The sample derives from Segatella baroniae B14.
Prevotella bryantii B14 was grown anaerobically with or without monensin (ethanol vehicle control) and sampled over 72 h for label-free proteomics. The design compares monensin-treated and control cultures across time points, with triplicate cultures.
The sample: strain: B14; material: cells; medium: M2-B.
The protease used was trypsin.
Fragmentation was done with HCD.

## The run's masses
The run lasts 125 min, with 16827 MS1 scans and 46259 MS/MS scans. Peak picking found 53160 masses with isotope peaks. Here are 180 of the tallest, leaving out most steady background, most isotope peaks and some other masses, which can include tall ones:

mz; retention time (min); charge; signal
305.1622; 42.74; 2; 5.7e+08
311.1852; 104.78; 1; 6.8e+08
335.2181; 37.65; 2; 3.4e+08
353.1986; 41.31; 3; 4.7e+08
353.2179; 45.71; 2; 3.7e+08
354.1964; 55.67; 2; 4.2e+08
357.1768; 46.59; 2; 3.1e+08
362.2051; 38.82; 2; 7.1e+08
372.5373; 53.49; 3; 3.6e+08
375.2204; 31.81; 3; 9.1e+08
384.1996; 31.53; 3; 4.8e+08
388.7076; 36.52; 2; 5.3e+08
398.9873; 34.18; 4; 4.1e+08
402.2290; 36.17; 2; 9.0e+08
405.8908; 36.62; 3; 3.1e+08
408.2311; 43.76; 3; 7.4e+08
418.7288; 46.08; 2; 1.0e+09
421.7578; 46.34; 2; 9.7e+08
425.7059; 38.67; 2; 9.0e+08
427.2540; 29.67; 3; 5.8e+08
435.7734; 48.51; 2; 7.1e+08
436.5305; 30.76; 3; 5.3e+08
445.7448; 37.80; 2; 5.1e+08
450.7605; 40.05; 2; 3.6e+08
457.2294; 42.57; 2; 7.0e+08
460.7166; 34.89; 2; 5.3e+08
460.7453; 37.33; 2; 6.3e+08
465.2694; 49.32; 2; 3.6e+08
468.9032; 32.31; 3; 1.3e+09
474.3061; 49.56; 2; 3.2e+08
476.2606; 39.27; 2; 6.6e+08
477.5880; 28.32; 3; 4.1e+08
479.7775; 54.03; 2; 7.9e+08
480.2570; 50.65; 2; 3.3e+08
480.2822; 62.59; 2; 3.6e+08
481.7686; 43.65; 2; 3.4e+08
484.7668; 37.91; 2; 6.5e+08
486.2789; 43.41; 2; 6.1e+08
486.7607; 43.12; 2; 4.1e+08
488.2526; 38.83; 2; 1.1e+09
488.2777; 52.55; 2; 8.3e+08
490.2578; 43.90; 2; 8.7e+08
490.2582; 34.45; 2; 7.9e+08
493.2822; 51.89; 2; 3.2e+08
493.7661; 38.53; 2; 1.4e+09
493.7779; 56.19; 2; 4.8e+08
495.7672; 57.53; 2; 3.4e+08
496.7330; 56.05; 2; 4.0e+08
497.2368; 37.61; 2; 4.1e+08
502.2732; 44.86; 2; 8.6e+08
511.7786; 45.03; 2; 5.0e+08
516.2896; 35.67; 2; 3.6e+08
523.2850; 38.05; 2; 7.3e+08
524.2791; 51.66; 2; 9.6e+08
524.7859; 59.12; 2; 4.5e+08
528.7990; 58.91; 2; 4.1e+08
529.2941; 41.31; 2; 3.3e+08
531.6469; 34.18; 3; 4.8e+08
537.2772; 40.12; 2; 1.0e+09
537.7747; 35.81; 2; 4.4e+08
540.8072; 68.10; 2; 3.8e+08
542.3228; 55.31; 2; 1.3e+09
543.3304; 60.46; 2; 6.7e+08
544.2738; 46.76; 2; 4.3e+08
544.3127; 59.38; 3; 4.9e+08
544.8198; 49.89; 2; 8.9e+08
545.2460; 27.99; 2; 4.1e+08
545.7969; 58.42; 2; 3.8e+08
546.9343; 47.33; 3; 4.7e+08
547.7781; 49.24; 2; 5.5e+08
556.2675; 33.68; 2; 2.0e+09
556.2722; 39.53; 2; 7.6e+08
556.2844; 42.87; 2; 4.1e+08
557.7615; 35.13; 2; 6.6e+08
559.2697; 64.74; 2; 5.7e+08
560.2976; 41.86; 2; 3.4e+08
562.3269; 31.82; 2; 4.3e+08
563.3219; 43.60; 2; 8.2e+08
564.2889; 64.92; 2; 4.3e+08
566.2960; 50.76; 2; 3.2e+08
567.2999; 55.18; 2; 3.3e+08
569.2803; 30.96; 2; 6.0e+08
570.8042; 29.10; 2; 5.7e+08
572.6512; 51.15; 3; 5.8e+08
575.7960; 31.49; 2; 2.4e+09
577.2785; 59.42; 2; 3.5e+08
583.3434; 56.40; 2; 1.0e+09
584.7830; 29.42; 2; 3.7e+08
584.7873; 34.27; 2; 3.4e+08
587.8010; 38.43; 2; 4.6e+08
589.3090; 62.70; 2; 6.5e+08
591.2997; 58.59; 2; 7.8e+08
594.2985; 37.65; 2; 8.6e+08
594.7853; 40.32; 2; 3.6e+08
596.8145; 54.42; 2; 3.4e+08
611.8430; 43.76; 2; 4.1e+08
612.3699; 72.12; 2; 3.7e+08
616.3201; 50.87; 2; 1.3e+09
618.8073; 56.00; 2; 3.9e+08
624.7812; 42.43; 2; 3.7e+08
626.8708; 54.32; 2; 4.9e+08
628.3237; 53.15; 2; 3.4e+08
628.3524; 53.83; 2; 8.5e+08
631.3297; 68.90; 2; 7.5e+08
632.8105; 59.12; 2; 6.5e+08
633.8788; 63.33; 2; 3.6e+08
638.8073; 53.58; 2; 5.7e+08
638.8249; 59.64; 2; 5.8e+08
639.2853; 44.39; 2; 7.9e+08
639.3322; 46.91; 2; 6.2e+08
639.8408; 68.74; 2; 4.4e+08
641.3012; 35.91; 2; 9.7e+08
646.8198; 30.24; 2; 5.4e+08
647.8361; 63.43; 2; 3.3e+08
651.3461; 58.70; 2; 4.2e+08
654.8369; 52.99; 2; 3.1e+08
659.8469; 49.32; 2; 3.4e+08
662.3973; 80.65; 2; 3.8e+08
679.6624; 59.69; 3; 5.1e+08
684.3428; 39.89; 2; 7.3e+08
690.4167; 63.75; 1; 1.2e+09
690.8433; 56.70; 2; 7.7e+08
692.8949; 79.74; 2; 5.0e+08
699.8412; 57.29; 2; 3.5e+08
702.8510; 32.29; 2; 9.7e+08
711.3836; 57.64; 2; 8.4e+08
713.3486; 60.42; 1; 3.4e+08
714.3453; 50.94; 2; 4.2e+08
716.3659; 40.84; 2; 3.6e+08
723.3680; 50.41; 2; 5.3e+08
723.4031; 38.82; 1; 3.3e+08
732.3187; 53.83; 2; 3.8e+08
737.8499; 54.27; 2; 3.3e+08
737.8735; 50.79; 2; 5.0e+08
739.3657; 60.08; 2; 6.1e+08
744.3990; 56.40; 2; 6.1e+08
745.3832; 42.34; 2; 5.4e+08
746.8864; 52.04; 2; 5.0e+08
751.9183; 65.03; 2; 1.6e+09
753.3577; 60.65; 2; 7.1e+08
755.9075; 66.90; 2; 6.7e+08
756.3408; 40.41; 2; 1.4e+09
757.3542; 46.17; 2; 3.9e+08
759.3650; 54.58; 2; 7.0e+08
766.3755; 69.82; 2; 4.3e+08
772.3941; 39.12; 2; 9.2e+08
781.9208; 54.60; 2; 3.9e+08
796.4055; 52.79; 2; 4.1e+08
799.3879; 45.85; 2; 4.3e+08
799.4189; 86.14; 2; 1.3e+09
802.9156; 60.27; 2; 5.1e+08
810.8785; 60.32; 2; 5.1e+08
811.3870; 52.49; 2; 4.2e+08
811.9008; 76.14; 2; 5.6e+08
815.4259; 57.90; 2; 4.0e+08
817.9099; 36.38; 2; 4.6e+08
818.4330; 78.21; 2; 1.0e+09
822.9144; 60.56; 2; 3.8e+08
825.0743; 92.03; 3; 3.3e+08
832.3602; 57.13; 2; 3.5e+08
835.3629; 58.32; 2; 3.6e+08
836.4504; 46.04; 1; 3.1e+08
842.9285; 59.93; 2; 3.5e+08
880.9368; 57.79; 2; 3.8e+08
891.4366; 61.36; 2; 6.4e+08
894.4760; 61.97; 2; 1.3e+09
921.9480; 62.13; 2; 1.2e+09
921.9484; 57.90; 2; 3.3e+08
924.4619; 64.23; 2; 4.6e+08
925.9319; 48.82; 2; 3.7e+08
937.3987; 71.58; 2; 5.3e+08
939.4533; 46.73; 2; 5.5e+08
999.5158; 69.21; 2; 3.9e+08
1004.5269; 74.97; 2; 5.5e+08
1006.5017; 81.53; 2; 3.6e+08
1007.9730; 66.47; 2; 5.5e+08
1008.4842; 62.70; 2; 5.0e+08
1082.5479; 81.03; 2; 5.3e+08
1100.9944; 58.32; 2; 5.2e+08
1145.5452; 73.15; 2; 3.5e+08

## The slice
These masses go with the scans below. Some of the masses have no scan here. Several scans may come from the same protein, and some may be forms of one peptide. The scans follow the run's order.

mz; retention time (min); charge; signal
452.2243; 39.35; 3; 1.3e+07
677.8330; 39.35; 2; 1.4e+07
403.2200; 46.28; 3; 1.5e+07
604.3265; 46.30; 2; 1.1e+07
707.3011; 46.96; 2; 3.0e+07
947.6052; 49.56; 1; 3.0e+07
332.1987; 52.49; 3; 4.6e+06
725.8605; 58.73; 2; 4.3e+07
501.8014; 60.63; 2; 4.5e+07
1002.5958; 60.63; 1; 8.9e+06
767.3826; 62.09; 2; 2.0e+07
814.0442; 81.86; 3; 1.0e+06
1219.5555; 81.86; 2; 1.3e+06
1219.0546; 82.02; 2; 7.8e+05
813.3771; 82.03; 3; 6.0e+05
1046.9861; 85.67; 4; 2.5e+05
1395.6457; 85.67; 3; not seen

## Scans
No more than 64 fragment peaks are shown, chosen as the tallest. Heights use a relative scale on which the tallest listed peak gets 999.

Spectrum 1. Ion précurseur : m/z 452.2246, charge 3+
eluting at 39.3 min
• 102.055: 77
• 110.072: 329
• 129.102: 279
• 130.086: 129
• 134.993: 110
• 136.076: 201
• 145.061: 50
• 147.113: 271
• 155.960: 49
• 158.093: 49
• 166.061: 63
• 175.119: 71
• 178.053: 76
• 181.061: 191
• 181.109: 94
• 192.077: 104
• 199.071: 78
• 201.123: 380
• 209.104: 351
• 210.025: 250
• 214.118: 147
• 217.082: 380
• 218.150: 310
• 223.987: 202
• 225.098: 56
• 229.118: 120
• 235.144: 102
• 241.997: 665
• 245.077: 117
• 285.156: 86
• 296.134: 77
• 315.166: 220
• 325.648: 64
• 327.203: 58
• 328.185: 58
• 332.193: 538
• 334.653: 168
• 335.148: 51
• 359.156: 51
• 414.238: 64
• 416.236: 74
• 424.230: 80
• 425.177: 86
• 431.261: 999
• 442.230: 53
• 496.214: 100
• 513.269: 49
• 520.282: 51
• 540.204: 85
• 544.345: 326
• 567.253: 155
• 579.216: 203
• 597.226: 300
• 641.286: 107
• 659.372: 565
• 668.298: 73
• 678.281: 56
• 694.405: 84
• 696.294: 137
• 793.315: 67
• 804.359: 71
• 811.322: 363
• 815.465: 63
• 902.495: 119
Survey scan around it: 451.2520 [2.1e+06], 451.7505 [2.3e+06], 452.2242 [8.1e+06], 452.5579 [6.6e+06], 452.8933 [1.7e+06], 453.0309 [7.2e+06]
Proposed peptide: DEAHSGVDIVNAK
Confidence in the match: confident
Other contenders: none close
Annotated peaks: E immonium at 102.055; H immonium at 110.072; y1-H2O at 129.102; y1-NH3 at 130.086; SG internal at 145.061; y1 at 147.113; AH-CO internal at 181.109; y2-NH3 at 201.123; AH internal at 209.104; VN internal at 214.118; a2 at 217.082; y2 at 218.150; HS internal at 225.098; DI internal at 229.118; b2 at 245.077; VNA internal at 285.156; AHS internal at 296.134; y3-NH3 at 315.166; IVN internal at 327.203; VDI internal at 328.185; y3 at 332.193; SGVD internal at 359.156; y4-NH3 at 414.238; EAHS internal at 425.177; y4 at 431.261; DIVN internal at 442.230; y10^2 at 520.282; b5 at 540.204; y5 at 544.345; b6-H2O at 579.216; b6 at 597.226; y6 at 659.372; a7 at 668.298; b7-H2O at 678.281; b7 at 696.294; b8-H2O at 793.315; b8 at 811.322; y8 at 815.465; y9 at 902.495

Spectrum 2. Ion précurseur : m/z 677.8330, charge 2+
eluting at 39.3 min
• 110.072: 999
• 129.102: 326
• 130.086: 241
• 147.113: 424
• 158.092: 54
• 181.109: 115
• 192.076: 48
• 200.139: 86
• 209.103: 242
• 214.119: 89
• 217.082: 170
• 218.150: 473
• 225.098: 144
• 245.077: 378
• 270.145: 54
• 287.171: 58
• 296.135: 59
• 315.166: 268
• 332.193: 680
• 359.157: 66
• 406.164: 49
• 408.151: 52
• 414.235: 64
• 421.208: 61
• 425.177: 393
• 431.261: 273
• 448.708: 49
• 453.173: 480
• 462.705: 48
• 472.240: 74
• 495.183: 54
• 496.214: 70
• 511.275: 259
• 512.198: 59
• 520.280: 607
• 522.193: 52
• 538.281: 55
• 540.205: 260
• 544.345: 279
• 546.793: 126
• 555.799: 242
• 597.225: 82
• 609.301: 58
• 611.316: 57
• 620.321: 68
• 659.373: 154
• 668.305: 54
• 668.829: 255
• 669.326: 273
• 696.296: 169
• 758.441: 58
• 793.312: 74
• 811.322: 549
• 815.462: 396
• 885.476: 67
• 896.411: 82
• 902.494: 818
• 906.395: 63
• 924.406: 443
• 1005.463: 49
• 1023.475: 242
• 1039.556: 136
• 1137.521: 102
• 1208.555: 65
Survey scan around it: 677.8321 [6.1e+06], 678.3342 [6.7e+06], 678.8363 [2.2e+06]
The same neutral mass as scan 1, at another charge and at about the same time. Recurring here: scan 1's y2, y3, y4, y5, y6, y8, y9 and y10^2.
Proposed peptide: DEAHSGVDIVNAK
Confidence in the match: confident
Other contenders: none close
Annotated peaks: H immonium at 110.072; y1-H2O at 129.102; y1-NH3 at 130.086; y1 at 147.113; AH-CO internal at 181.109; y2-H2O at 200.139; AH internal at 209.103; VN internal at 214.119; a2 at 217.082; y2 at 218.150; HS internal at 225.098; b2 at 245.077; AHS internal at 296.135; y3-NH3 at 315.166; y3 at 332.193; SGVD internal at 359.157; b8^2 at 406.164; y4-NH3 at 414.235; a4 at 425.177; y4 at 431.261; b4 at 453.173; b9^2 at 462.705; y10-H2O^2 at 511.275; y10^2 at 520.280; b5-H2O at 522.193; b5 at 540.205; y5 at 544.345; y11-H2O^2 at 546.793; y11^2 at 555.799; b6 at 597.225; y12-H2O^2 at 611.316; y12^2 at 620.321; y6 at 659.373; a7 at 668.305; prec-H2O^2 at 668.829; prec-NH3^2 at 669.326; b7 at 696.296; y7 at 758.441; b8-H2O at 793.312; b8 at 811.322; y8 at 815.462; y9-NH3 at 885.476; a9 at 896.411; y9 at 902.494; b9-H2O at 906.395; b9 at 924.406; b10-H2O at 1005.463; b10 at 1023.475; y10 at 1039.556; b11 at 1137.521; b12 at 1208.555

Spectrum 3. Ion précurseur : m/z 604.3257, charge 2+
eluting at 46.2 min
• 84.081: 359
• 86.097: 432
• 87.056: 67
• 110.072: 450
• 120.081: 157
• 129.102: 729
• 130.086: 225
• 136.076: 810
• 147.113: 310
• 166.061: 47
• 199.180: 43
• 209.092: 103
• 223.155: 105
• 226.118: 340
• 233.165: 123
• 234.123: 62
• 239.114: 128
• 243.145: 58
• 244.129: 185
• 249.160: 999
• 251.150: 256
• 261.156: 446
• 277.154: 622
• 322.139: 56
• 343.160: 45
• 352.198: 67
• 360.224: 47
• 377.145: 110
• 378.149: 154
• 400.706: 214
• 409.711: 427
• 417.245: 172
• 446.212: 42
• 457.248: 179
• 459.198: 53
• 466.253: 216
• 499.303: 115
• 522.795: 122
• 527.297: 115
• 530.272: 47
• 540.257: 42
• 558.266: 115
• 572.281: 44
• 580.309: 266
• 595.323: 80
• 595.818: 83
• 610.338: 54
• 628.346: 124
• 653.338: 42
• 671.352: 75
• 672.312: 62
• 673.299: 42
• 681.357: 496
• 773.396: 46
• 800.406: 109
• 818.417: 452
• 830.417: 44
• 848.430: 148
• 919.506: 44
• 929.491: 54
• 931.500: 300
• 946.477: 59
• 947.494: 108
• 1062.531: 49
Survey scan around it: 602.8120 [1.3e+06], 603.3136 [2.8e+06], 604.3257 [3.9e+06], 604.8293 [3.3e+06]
Proposed peptide: YLLHTYGVNK
Confidence in the match: confident
Other contenders: none close
Annotated peaks: K-NH3 immonium at 84.081; L/I immonium at 86.097; N immonium at 87.056; H immonium at 110.072; y1-H2O at 129.102; y1-NH3 at 130.086; Y immonium at 136.076; y1 at 147.113; LH-CO internal at 223.155; HT internal at 239.114; y2-H2O at 243.145; y2-NH3 at 244.129; a2 at 249.160; LH internal at 251.150; y2 at 261.156; b2 at 277.154; TYG internal at 322.139; LHT internal at 352.198; y3 at 360.224; y7-H2O^2 at 400.706; y7^2 at 409.711; y4 at 417.245; y8-H2O^2 at 457.248; HTYG internal at 459.198; y8^2 at 466.253; a4 at 499.303; y9^2 at 522.795; b4 at 527.297; y5 at 580.309; prec-H2O^2 at 595.323; prec-NH3^2 at 595.818; b5-H2O at 610.338; b5 at 628.346; y6 at 681.357; b6-H2O at 773.396; y7-H2O at 800.406; y7 at 818.417; b7-H2O at 830.417; b7 at 848.430; a8 at 919.506; b8-H2O at 929.491; y8 at 931.500; b8 at 947.494

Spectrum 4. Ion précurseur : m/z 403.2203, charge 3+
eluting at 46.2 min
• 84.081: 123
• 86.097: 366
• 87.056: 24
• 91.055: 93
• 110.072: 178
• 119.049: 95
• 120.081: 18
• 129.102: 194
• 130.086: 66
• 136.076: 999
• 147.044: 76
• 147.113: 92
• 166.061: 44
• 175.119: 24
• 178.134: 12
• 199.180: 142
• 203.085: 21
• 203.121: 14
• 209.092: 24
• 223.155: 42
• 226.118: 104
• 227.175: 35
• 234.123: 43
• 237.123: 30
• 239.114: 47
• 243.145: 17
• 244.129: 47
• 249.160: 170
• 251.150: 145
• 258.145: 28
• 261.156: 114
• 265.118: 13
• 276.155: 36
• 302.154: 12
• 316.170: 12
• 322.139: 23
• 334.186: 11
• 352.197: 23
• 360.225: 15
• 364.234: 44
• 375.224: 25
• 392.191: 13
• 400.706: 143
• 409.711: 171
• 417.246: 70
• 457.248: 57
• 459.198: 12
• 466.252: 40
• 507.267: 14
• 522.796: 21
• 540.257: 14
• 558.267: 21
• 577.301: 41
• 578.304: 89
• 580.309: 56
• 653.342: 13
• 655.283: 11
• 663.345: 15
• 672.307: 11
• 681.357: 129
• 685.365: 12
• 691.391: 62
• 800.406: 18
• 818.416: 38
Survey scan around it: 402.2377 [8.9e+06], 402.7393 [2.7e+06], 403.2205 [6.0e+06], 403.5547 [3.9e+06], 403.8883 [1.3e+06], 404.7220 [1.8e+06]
Same neutral mass as scan 3, in a different charge state and at about the same time. Recurring here: scan 3's y3, y4, y5, y6, y7, y7^2, y8^2 and y9^2.
Proposed peptide: YLLHTYGVNK
Confidence in the match: confident
Other contenders: none close
Annotated peaks: K-NH3 immonium at 84.081; L/I immonium at 86.097; N immonium at 87.056; H immonium at 110.072; y1-H2O at 129.102; y1-NH3 at 130.086; Y immonium at 136.076; y1 at 147.113; LL-CO internal at 199.180; LH-CO internal at 223.155; LL internal at 227.175; TY-CO internal at 237.123; HT internal at 239.114; y2-H2O at 243.145; y2-NH3 at 244.129; a2 at 249.160; LH internal at 251.150; y2 at 261.156; TY internal at 265.118; TYG internal at 322.139; LHT-H2O internal at 334.186; LHT internal at 352.197; y3 at 360.225; LLH internal at 364.234; y7-H2O^2 at 400.706; y7^2 at 409.711; y4 at 417.246; y8-H2O^2 at 457.248; HTYG internal at 459.198; y8^2 at 466.252; y9^2 at 522.796; y5 at 580.309; y6-H2O at 663.345; y6 at 681.357; y7-H2O at 800.406; y7 at 818.416

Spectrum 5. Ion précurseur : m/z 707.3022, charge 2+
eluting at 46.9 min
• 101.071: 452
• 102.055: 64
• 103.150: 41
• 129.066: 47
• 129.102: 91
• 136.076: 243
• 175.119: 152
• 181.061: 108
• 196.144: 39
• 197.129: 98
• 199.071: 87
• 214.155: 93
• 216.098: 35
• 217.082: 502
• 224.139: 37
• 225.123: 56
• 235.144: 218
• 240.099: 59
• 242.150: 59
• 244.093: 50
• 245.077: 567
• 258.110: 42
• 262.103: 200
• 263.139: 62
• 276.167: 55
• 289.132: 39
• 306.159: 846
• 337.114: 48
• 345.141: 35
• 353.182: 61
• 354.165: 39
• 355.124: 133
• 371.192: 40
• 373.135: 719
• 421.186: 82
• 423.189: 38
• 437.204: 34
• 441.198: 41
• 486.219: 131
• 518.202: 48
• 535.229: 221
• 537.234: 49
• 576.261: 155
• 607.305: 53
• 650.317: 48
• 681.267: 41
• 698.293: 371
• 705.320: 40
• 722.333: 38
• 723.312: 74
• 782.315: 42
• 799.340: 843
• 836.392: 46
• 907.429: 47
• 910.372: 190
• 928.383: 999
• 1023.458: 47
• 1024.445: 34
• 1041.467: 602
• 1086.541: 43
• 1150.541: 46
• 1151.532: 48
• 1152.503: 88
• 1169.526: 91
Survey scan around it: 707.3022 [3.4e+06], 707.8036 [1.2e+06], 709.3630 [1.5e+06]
Proposed peptide: DEQLETYNDMR
Confidence in the match: confident
Other contenders: none close
Annotated peaks: Q immonium at 101.071; E immonium at 102.055; Y immonium at 136.076; y1 at 175.119; QL-CO internal at 214.155; a2 at 217.082; EQ-H2O internal at 240.099; QL internal at 242.150; b2 at 245.077; EQ internal at 258.110; y2-NH3 at 289.132; y2 at 306.159; a3 at 345.141; EQL-H2O internal at 353.182; b3-H2O at 355.124; EQL internal at 371.192; b3 at 373.135; y3 at 421.186; b4 at 486.219; y4-NH3 at 518.202; y4 at 535.229; y9-H2O^2 at 576.261; y5-NH3 at 681.267; y5 at 698.293; y6-NH3 at 782.315; y6 at 799.340; y7-H2O at 910.372; y7 at 928.383; y8-H2O at 1023.458; y8-NH3 at 1024.445; y8 at 1041.467; y9-NH3 at 1152.503; y9 at 1169.526
Probably co-isolated: YVTNADVLNEM[Oxidation]K (2+), giving b2 at 263.139; y3 at 423.189; y4 at 537.234; y5 at 650.317; y10 at 1150.541

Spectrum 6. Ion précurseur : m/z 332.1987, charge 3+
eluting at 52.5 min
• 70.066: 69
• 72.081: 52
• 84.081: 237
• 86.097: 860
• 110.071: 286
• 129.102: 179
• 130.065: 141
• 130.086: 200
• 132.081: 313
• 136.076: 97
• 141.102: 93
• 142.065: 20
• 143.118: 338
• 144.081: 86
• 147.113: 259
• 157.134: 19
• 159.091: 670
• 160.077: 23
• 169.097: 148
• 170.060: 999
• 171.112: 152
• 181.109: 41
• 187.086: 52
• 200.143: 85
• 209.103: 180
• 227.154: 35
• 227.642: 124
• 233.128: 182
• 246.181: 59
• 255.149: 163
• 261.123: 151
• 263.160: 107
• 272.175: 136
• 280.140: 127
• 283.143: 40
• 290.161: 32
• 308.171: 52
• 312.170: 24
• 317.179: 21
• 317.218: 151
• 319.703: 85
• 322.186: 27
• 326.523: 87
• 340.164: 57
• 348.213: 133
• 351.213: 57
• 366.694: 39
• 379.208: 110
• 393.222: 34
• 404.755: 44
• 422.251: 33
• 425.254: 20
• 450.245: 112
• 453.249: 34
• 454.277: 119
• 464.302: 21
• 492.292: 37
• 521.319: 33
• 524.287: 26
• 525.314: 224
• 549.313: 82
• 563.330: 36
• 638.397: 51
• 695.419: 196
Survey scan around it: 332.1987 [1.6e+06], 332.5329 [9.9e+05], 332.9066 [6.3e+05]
Proposed peptide: WLGLAHAVK
Confidence in the match: confident
Other contenders: none close
Annotated peaks: V immonium at 72.081; K-NH3 immonium at 84.081; L/I immonium at 86.097; H immonium at 110.071; y1-H2O at 129.102; y1-NH3 at 130.086; LG-CO internal at 143.118; y1 at 147.113; W immonium at 159.091; LG internal at 171.112; AH-CO internal at 181.109; AH internal at 209.103; y4^2 at 227.642; y2 at 246.181; y5^2 at 263.160; a2 at 272.175; AHA internal at 280.140; HAV internal at 308.171; y3 at 317.218; y6^2 at 319.703; LAH internal at 322.186; prec-NH3^3 at 326.523; y7^2 at 348.213; GLAH internal at 379.208; LAHA internal at 393.222; y8^2 at 404.755; y4 at 454.277; y5 at 525.314; y6 at 638.397; y7 at 695.419

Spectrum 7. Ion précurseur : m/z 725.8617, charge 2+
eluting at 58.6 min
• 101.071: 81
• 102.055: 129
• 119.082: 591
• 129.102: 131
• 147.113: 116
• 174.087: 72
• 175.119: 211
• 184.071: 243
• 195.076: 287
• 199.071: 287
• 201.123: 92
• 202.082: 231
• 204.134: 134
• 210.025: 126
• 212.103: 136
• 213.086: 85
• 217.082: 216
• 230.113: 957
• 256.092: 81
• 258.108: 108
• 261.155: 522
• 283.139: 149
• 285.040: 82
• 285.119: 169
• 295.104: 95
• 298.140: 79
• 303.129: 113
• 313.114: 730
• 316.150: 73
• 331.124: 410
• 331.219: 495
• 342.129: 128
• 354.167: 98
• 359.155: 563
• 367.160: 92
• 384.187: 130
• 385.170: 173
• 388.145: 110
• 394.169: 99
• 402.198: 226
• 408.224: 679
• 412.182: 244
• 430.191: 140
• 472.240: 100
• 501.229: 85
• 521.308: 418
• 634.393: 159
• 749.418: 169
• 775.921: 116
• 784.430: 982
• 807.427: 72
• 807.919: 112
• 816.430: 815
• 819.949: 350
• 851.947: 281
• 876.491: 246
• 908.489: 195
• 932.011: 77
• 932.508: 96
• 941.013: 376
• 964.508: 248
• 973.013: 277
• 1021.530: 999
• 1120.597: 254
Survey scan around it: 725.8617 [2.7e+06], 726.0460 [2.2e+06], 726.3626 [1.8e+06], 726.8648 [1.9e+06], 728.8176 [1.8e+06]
Proposed peptide: GGSEVGSQDILFGGK
Confidence in the match: confident
Other contenders: none close
Annotated peaks: Q immonium at 101.071; E immonium at 102.055; y1-H2O at 129.102; y1 at 147.113; a3 at 174.087; b3-H2O at 184.071; b3 at 202.082; y2 at 204.134; y3 at 261.155; SEV-H2O internal at 298.140; a4 at 303.129; b4-H2O at 313.114; SEV internal at 316.150; b4 at 331.124; GSQD internal at 388.145; a5 at 402.198; y4 at 408.224; b5-H2O at 412.182; b5 at 430.191; y5 at 521.308; y6 at 634.393; y7 at 749.418; y9 at 964.508; y10 at 1021.530; y11 at 1120.597

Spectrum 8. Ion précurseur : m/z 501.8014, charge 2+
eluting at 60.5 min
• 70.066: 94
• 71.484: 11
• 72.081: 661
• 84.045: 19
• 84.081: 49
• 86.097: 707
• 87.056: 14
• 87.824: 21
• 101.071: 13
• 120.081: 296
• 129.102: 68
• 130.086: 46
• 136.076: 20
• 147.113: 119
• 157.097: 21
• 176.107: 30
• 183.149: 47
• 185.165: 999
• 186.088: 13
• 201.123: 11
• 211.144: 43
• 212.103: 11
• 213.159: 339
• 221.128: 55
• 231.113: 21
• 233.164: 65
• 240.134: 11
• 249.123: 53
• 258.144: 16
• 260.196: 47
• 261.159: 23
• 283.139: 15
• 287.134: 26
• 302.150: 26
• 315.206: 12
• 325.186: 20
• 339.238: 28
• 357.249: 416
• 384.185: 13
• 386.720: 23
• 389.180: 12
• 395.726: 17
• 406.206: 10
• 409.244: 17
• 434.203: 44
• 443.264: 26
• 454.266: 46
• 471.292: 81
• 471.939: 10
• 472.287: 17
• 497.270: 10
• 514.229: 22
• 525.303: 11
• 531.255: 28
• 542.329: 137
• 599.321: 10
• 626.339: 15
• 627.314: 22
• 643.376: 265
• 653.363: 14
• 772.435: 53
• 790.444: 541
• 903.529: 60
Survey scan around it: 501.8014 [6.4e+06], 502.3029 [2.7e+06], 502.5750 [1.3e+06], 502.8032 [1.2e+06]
Proposed peptide: VLFTANPLK
Confidence in the match: confident
Other contenders: none close
Annotated peaks: P immonium at 70.066; V immonium at 72.081; K-NH3 immonium at 84.081; L/I immonium at 86.097; N immonium at 87.056; F immonium at 120.081; y1-H2O at 129.102; y1-NH3 at 130.086; y1 at 147.113; PL-CO internal at 183.149; a2 at 185.165; AN internal at 186.088; PL internal at 211.144; NP internal at 212.103; b2 at 213.159; FT-CO internal at 221.128; FT-H2O internal at 231.113; LF-CO internal at 233.164; FT internal at 249.123; y2 at 260.196; LF internal at 261.159; ANP internal at 283.139; TAN internal at 287.134; NPL internal at 325.186; y3-H2O at 339.238; y3 at 357.249; TANP internal at 384.185; y7-H2O^2 at 386.720; y7^2 at 395.726; FTAN internal at 434.203; b4-H2O at 443.264; y4-NH3 at 454.266; y4 at 471.292; y5-NH3 at 525.303; y5 at 542.329; y6 at 643.376; y7-H2O at 772.435; y7 at 790.444; y8 at 903.529

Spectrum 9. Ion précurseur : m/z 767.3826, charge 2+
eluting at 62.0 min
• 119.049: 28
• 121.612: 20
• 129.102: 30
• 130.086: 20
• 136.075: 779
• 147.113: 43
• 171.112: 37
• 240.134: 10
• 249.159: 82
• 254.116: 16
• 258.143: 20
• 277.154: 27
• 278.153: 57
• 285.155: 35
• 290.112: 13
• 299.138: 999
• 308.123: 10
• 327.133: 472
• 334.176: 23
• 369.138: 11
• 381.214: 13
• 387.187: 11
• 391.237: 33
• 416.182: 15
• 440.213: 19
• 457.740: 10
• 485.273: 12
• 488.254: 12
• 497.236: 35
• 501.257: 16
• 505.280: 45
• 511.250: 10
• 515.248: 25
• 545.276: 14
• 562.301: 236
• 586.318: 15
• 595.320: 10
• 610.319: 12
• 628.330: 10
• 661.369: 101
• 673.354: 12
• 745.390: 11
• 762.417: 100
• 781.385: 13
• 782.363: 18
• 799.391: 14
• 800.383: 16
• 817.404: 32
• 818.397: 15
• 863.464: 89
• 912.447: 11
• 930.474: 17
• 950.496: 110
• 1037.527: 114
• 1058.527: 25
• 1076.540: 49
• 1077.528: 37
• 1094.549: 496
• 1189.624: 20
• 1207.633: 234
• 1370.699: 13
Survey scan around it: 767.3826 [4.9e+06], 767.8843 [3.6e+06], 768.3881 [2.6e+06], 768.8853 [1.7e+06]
Proposed peptide: YYIGSSTTVGNLMK
Confidence in the match: confident
Other contenders: none close
Annotated peaks: y1-H2O at 129.102; y1-NH3 at 130.086; Y immonium at 136.075; y1 at 147.113; IG internal at 171.112; IGS-H2O internal at 240.134; YI-CO internal at 249.159; IGS internal at 258.143; YI internal at 277.154; y2 at 278.153; GNL internal at 285.155; a2 at 299.138; b2 at 327.133; YIG internal at 334.176; y3 at 391.237; b3 at 440.213; y4-NH3 at 488.254; b4 at 497.236; y4 at 505.280; y5-NH3 at 545.276; y5 at 562.301; y12-H2O^2 at 595.320; y6 at 661.369; y7-NH3 at 745.390; y7 at 762.417; y8 at 863.464; y9 at 950.496; y10 at 1037.527; y11-H2O at 1076.540; y11-NH3 at 1077.528; y11 at 1094.549; y12-H2O at 1189.624; y12 at 1207.633; y13 at 1370.699

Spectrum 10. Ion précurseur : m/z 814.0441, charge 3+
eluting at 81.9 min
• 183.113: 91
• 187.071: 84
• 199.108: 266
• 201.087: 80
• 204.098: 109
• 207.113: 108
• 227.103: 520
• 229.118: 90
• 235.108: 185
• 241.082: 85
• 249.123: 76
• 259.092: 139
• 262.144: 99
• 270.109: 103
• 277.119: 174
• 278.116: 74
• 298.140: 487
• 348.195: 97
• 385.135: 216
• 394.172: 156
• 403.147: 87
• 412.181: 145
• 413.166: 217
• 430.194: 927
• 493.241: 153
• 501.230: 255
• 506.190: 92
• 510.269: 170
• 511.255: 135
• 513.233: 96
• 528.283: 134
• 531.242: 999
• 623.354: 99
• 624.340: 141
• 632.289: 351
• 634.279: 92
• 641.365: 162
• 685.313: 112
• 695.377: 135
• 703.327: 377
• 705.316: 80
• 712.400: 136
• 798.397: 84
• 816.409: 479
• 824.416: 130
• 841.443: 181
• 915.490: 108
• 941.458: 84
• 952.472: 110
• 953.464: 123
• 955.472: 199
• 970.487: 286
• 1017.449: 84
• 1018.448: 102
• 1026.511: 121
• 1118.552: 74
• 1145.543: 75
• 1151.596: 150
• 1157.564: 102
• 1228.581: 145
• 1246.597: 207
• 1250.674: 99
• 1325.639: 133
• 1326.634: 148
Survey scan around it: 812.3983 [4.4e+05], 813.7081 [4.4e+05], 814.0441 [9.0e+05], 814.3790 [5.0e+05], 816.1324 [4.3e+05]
Proposed peptide: YALYNFNMFENDVIATPGDDK picked at isotope +3
Confidence in the match: probable
Other contenders: YALYNFNMFEN[Deamidated]DVIATPGDDK picked at isotope +2 - unlikely
Either deamidation, or the instrument picked a heavier isotope.
Annotated peaks for the leading candidate: a2 at 207.113; b2 at 235.108; y2 at 262.144; PGD internal at 270.109; b3 at 348.195; PGDD internal at 385.135; b4-H2O at 493.241; FEND internal at 506.190; b4 at 511.255; y5-H2O at 513.233; y5 at 531.242; y6 at 632.289; y7-H2O at 685.313; y7 at 703.327; y8-H2O at 798.397; y8 at 816.409; y9 at 915.490; b8 at 1017.449; b8+i at 1018.448

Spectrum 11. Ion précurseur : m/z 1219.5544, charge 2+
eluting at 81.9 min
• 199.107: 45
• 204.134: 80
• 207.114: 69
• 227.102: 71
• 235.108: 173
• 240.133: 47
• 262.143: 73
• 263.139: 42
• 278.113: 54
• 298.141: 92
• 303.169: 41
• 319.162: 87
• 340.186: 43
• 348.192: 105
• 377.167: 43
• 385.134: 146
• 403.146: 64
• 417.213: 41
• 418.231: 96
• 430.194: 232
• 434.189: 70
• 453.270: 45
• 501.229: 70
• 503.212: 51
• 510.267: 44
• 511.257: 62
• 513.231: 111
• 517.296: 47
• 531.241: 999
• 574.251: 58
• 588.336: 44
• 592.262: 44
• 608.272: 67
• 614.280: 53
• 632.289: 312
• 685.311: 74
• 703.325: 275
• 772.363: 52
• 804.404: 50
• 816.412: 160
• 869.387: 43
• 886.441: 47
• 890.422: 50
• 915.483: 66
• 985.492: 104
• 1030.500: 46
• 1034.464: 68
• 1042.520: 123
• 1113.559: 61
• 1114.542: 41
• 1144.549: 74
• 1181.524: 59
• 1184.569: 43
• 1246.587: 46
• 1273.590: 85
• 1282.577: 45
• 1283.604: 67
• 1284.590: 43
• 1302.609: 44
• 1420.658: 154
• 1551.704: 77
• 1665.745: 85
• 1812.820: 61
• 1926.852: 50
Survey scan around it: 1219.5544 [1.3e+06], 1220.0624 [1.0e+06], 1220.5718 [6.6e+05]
Proposed peptide: YALYNFNMFENDVIATPGDDK picked at isotope +1
Confidence in the match: confident
Other contenders: none close
Annotated peaks: TP internal at 199.107; a2 at 207.114; b2 at 235.108; y2 at 262.143; YN internal at 278.113; b3 at 348.192; y3 at 377.167; PGDD internal at 385.134; y4 at 434.189; b4 at 511.257; y5-H2O at 513.231; y5 at 531.241; b5-NH3 at 608.272; y6-H2O at 614.280; y6 at 632.289; y7-H2O at 685.311; y7 at 703.325; b6 at 772.363; y8 at 816.412; b7-NH3 at 869.387; y9 at 915.483; y10 at 1030.500; y11 at 1144.549; y12 at 1273.590; y13 at 1420.658; y14 at 1551.704; y15 at 1665.745; y16 at 1812.820; y17 at 1926.852

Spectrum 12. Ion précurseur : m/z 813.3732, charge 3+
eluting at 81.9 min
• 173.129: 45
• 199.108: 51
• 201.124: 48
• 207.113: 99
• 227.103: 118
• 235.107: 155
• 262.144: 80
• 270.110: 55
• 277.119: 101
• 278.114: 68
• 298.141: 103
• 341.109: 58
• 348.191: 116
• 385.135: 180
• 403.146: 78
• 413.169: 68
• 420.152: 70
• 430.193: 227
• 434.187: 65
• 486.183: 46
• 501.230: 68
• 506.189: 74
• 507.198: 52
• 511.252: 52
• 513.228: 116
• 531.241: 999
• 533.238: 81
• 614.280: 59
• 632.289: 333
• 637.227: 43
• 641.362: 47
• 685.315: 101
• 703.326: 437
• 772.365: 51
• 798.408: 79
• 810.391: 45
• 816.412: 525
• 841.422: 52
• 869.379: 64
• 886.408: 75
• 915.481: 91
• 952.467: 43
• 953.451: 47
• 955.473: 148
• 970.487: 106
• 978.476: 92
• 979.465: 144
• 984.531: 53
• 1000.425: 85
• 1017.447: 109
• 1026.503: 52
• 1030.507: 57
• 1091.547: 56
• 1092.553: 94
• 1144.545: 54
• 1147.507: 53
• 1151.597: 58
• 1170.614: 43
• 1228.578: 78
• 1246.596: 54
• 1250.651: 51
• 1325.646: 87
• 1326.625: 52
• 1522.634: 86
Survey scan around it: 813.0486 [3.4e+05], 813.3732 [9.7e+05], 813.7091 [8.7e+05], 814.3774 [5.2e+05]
Proposed peptide: YALYNFNMFENDVIATPGDDK picked at isotope +1
Confidence in the match: confident
Other contenders: none close
Annotated peaks: TP internal at 199.108; a2 at 207.113; b2 at 235.107; y2 at 262.144; PGD internal at 270.110; FE internal at 277.119; YN internal at 278.114; b3 at 348.191; PGDD internal at 385.135; y4 at 434.187; FEND internal at 506.189; NFNM internal at 507.198; b4 at 511.252; y5-H2O at 513.228; y5 at 531.241; y6-H2O at 614.280; y6 at 632.289; y7-H2O at 685.315; y7 at 703.326; b6 at 772.365; y8-H2O at 798.408; y8 at 816.412; b7-NH3 at 869.379; b7 at 886.408; y9 at 915.481; b8-NH3 at 1000.425; b8 at 1017.447; y10 at 1030.507; y11 at 1144.545; b12 at 1522.634

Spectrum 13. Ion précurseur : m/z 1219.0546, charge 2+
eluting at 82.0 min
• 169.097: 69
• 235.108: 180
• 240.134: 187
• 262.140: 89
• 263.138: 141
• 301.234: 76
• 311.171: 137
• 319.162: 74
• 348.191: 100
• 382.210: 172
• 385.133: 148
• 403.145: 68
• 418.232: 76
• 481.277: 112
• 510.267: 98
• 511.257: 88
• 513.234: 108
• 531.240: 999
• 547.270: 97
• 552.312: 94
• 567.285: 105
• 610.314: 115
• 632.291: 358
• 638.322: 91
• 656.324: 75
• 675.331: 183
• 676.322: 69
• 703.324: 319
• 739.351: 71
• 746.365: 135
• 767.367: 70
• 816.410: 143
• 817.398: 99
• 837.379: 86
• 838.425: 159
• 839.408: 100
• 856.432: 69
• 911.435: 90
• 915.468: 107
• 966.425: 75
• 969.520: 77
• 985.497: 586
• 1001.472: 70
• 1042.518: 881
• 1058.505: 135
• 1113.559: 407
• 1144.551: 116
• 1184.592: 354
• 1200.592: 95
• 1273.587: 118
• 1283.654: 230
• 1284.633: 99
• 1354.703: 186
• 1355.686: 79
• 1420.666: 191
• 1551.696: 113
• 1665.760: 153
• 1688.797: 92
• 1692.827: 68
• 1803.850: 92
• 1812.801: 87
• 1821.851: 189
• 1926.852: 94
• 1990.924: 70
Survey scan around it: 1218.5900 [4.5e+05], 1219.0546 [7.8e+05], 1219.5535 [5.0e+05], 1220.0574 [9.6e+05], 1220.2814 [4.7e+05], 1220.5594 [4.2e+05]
Proposed peptide: YALYNFNMFENDVIATPGDDK
Confidence in the match: confident
Other contenders: none close
Annotated peaks: b2 at 235.108; y2 at 262.140; b3 at 348.191; PGDD internal at 385.133; b4 at 511.257; y5-H2O at 513.234; y5 at 531.240; y6 at 632.291; y7 at 703.324; y8 at 816.410; y9 at 915.468; y11 at 1144.551; y12 at 1273.587; y13 at 1420.666; y14 at 1551.696; y15 at 1665.760; y16 at 1812.801; y17 at 1926.852

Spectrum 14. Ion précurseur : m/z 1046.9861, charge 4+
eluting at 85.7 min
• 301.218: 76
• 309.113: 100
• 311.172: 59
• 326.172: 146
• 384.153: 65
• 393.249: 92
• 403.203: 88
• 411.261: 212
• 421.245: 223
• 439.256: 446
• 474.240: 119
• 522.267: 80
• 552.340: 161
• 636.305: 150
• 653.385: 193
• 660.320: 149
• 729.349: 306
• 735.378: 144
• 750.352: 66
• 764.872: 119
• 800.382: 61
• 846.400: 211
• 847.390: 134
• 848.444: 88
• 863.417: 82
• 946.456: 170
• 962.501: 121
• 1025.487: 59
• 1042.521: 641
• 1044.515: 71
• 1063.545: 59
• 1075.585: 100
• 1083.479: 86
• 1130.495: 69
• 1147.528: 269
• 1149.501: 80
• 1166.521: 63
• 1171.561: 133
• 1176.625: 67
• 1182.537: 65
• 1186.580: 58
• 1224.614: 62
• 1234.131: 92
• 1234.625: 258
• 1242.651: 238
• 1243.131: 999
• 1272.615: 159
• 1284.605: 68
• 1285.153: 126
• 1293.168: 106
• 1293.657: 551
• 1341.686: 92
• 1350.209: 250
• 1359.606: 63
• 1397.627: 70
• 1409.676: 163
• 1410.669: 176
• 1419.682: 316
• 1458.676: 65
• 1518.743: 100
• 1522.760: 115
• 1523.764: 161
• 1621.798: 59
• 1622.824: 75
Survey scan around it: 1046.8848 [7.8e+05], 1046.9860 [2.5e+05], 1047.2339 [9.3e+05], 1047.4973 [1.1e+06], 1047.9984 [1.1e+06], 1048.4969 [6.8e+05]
Proposed peptide: LPYGDSDVVSNPNVAAAFGTGNDAGNYVFTEPVWWAGGNR
Confidence in the match: probable
Other contenders: none close
Annotated peaks: PNV internal at 311.172; EPV internal at 326.172; y4 at 403.203; y5 at 474.240; y6 at 660.320; y7 at 846.400; b8 at 847.390; b9 at 946.456; y9-NH3 at 1025.487; y9 at 1042.521; b11-NH3 at 1130.495; b11 at 1147.528; y10 at 1171.561; y11 at 1272.615; y24-H2O^2 at 1284.605; y12 at 1419.682; y13 at 1518.743

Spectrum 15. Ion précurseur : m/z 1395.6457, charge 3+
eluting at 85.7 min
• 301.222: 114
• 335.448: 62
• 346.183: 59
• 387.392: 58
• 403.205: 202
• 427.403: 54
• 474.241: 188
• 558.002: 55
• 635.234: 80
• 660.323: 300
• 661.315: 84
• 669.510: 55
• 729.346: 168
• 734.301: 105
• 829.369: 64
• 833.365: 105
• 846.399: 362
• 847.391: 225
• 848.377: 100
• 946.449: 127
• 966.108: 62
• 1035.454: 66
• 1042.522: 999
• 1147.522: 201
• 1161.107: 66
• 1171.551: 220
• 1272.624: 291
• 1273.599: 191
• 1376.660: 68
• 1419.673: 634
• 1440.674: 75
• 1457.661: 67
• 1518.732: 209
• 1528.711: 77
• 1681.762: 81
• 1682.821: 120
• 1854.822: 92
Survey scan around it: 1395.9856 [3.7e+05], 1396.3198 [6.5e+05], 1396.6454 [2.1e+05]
The same neutral mass as scan 14, at another charge and at about the same time. Recurring here: scan 14's y5, y6, y7, y9, y10, y11, y12 and y13.
Proposed peptide: LPYGDSDVVSNPNVAAAFGTGNDAGNYVFTEPVWWAGGNR
Confidence in the match: probable
Other contenders: none close
Annotated peaks: y3 at 346.183; y4 at 403.205; y5 at 474.241; PYGDSD internal at 635.234; y6 at 660.323; b8-H2O at 829.369; y7 at 846.399; b8 at 847.391; b9 at 946.449; y9 at 1042.522; b11 at 1147.522; y10 at 1171.551; y11 at 1272.624; y12 at 1419.673; b14-NH3 at 1440.674; y13 at 1518.732; b15 at 1528.711

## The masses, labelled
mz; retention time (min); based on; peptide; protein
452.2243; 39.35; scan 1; DEAHSGVDIVNAK; Putative lipoprotein (D8DUB3)
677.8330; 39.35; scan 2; DEAHSGVDIVNAK; Putative lipoprotein (D8DUB3)
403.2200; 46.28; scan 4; YLLHTYGVNK; Putative lipoprotein (D8DUB3)
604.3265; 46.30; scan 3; YLLHTYGVNK; Putative lipoprotein (D8DUB3)
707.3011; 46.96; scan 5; DEQLETYNDMR; Putative lipoprotein (D8DUB3)
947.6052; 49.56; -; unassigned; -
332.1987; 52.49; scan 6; WLGLAHAVK; Putative lipoprotein (D8DUB3)
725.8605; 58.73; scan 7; GGSEVGSQDILFGGK; Putative lipoprotein (D8DUB3)
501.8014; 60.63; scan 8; VLFTANPLK; Putative lipoprotein (D8DUB3)
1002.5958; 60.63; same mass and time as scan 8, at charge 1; VLFTANPLK; Putative lipoprotein (D8DUB3)
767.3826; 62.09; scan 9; YYIGSSTTVGNLMK; Putative lipoprotein (D8DUB3)
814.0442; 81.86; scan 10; YALYNFNMFENDVIATPGDDK picked at isotope +3; Putative lipoprotein (D8DUB3)
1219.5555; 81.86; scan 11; YALYNFNMFENDVIATPGDDK picked at isotope +1; Putative lipoprotein (D8DUB3)
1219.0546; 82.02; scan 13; YALYNFNMFENDVIATPGDDK; Putative lipoprotein (D8DUB3)
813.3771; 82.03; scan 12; YALYNFNMFENDVIATPGDDK picked at isotope +1; Putative lipoprotein (D8DUB3)
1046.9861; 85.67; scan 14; LPYGDSDVVSNPNVAAAFGTGNDAGNYVFTEPVWWAGGNR; Putative lipoprotein (D8DUB3)
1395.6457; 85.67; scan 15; LPYGDSDVVSNPNVAAAFGTGNDAGNYVFTEPVWWAGGNR; Putative lipoprotein (D8DUB3)

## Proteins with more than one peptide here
- Scans 1, 2, 3, 4, 5, 6, 7, 8, 9, 10, 11, 12, 13, 14 and 15: 9 peptides of Putative lipoprotein (PBR_2389, D8DUB3, Segatella baroniae). These scans cover residues 30-42, 189-203, 207-215, 218-227, 272-285, 292-312, 397-405, 418-428 and 458-497 of its 497 residues.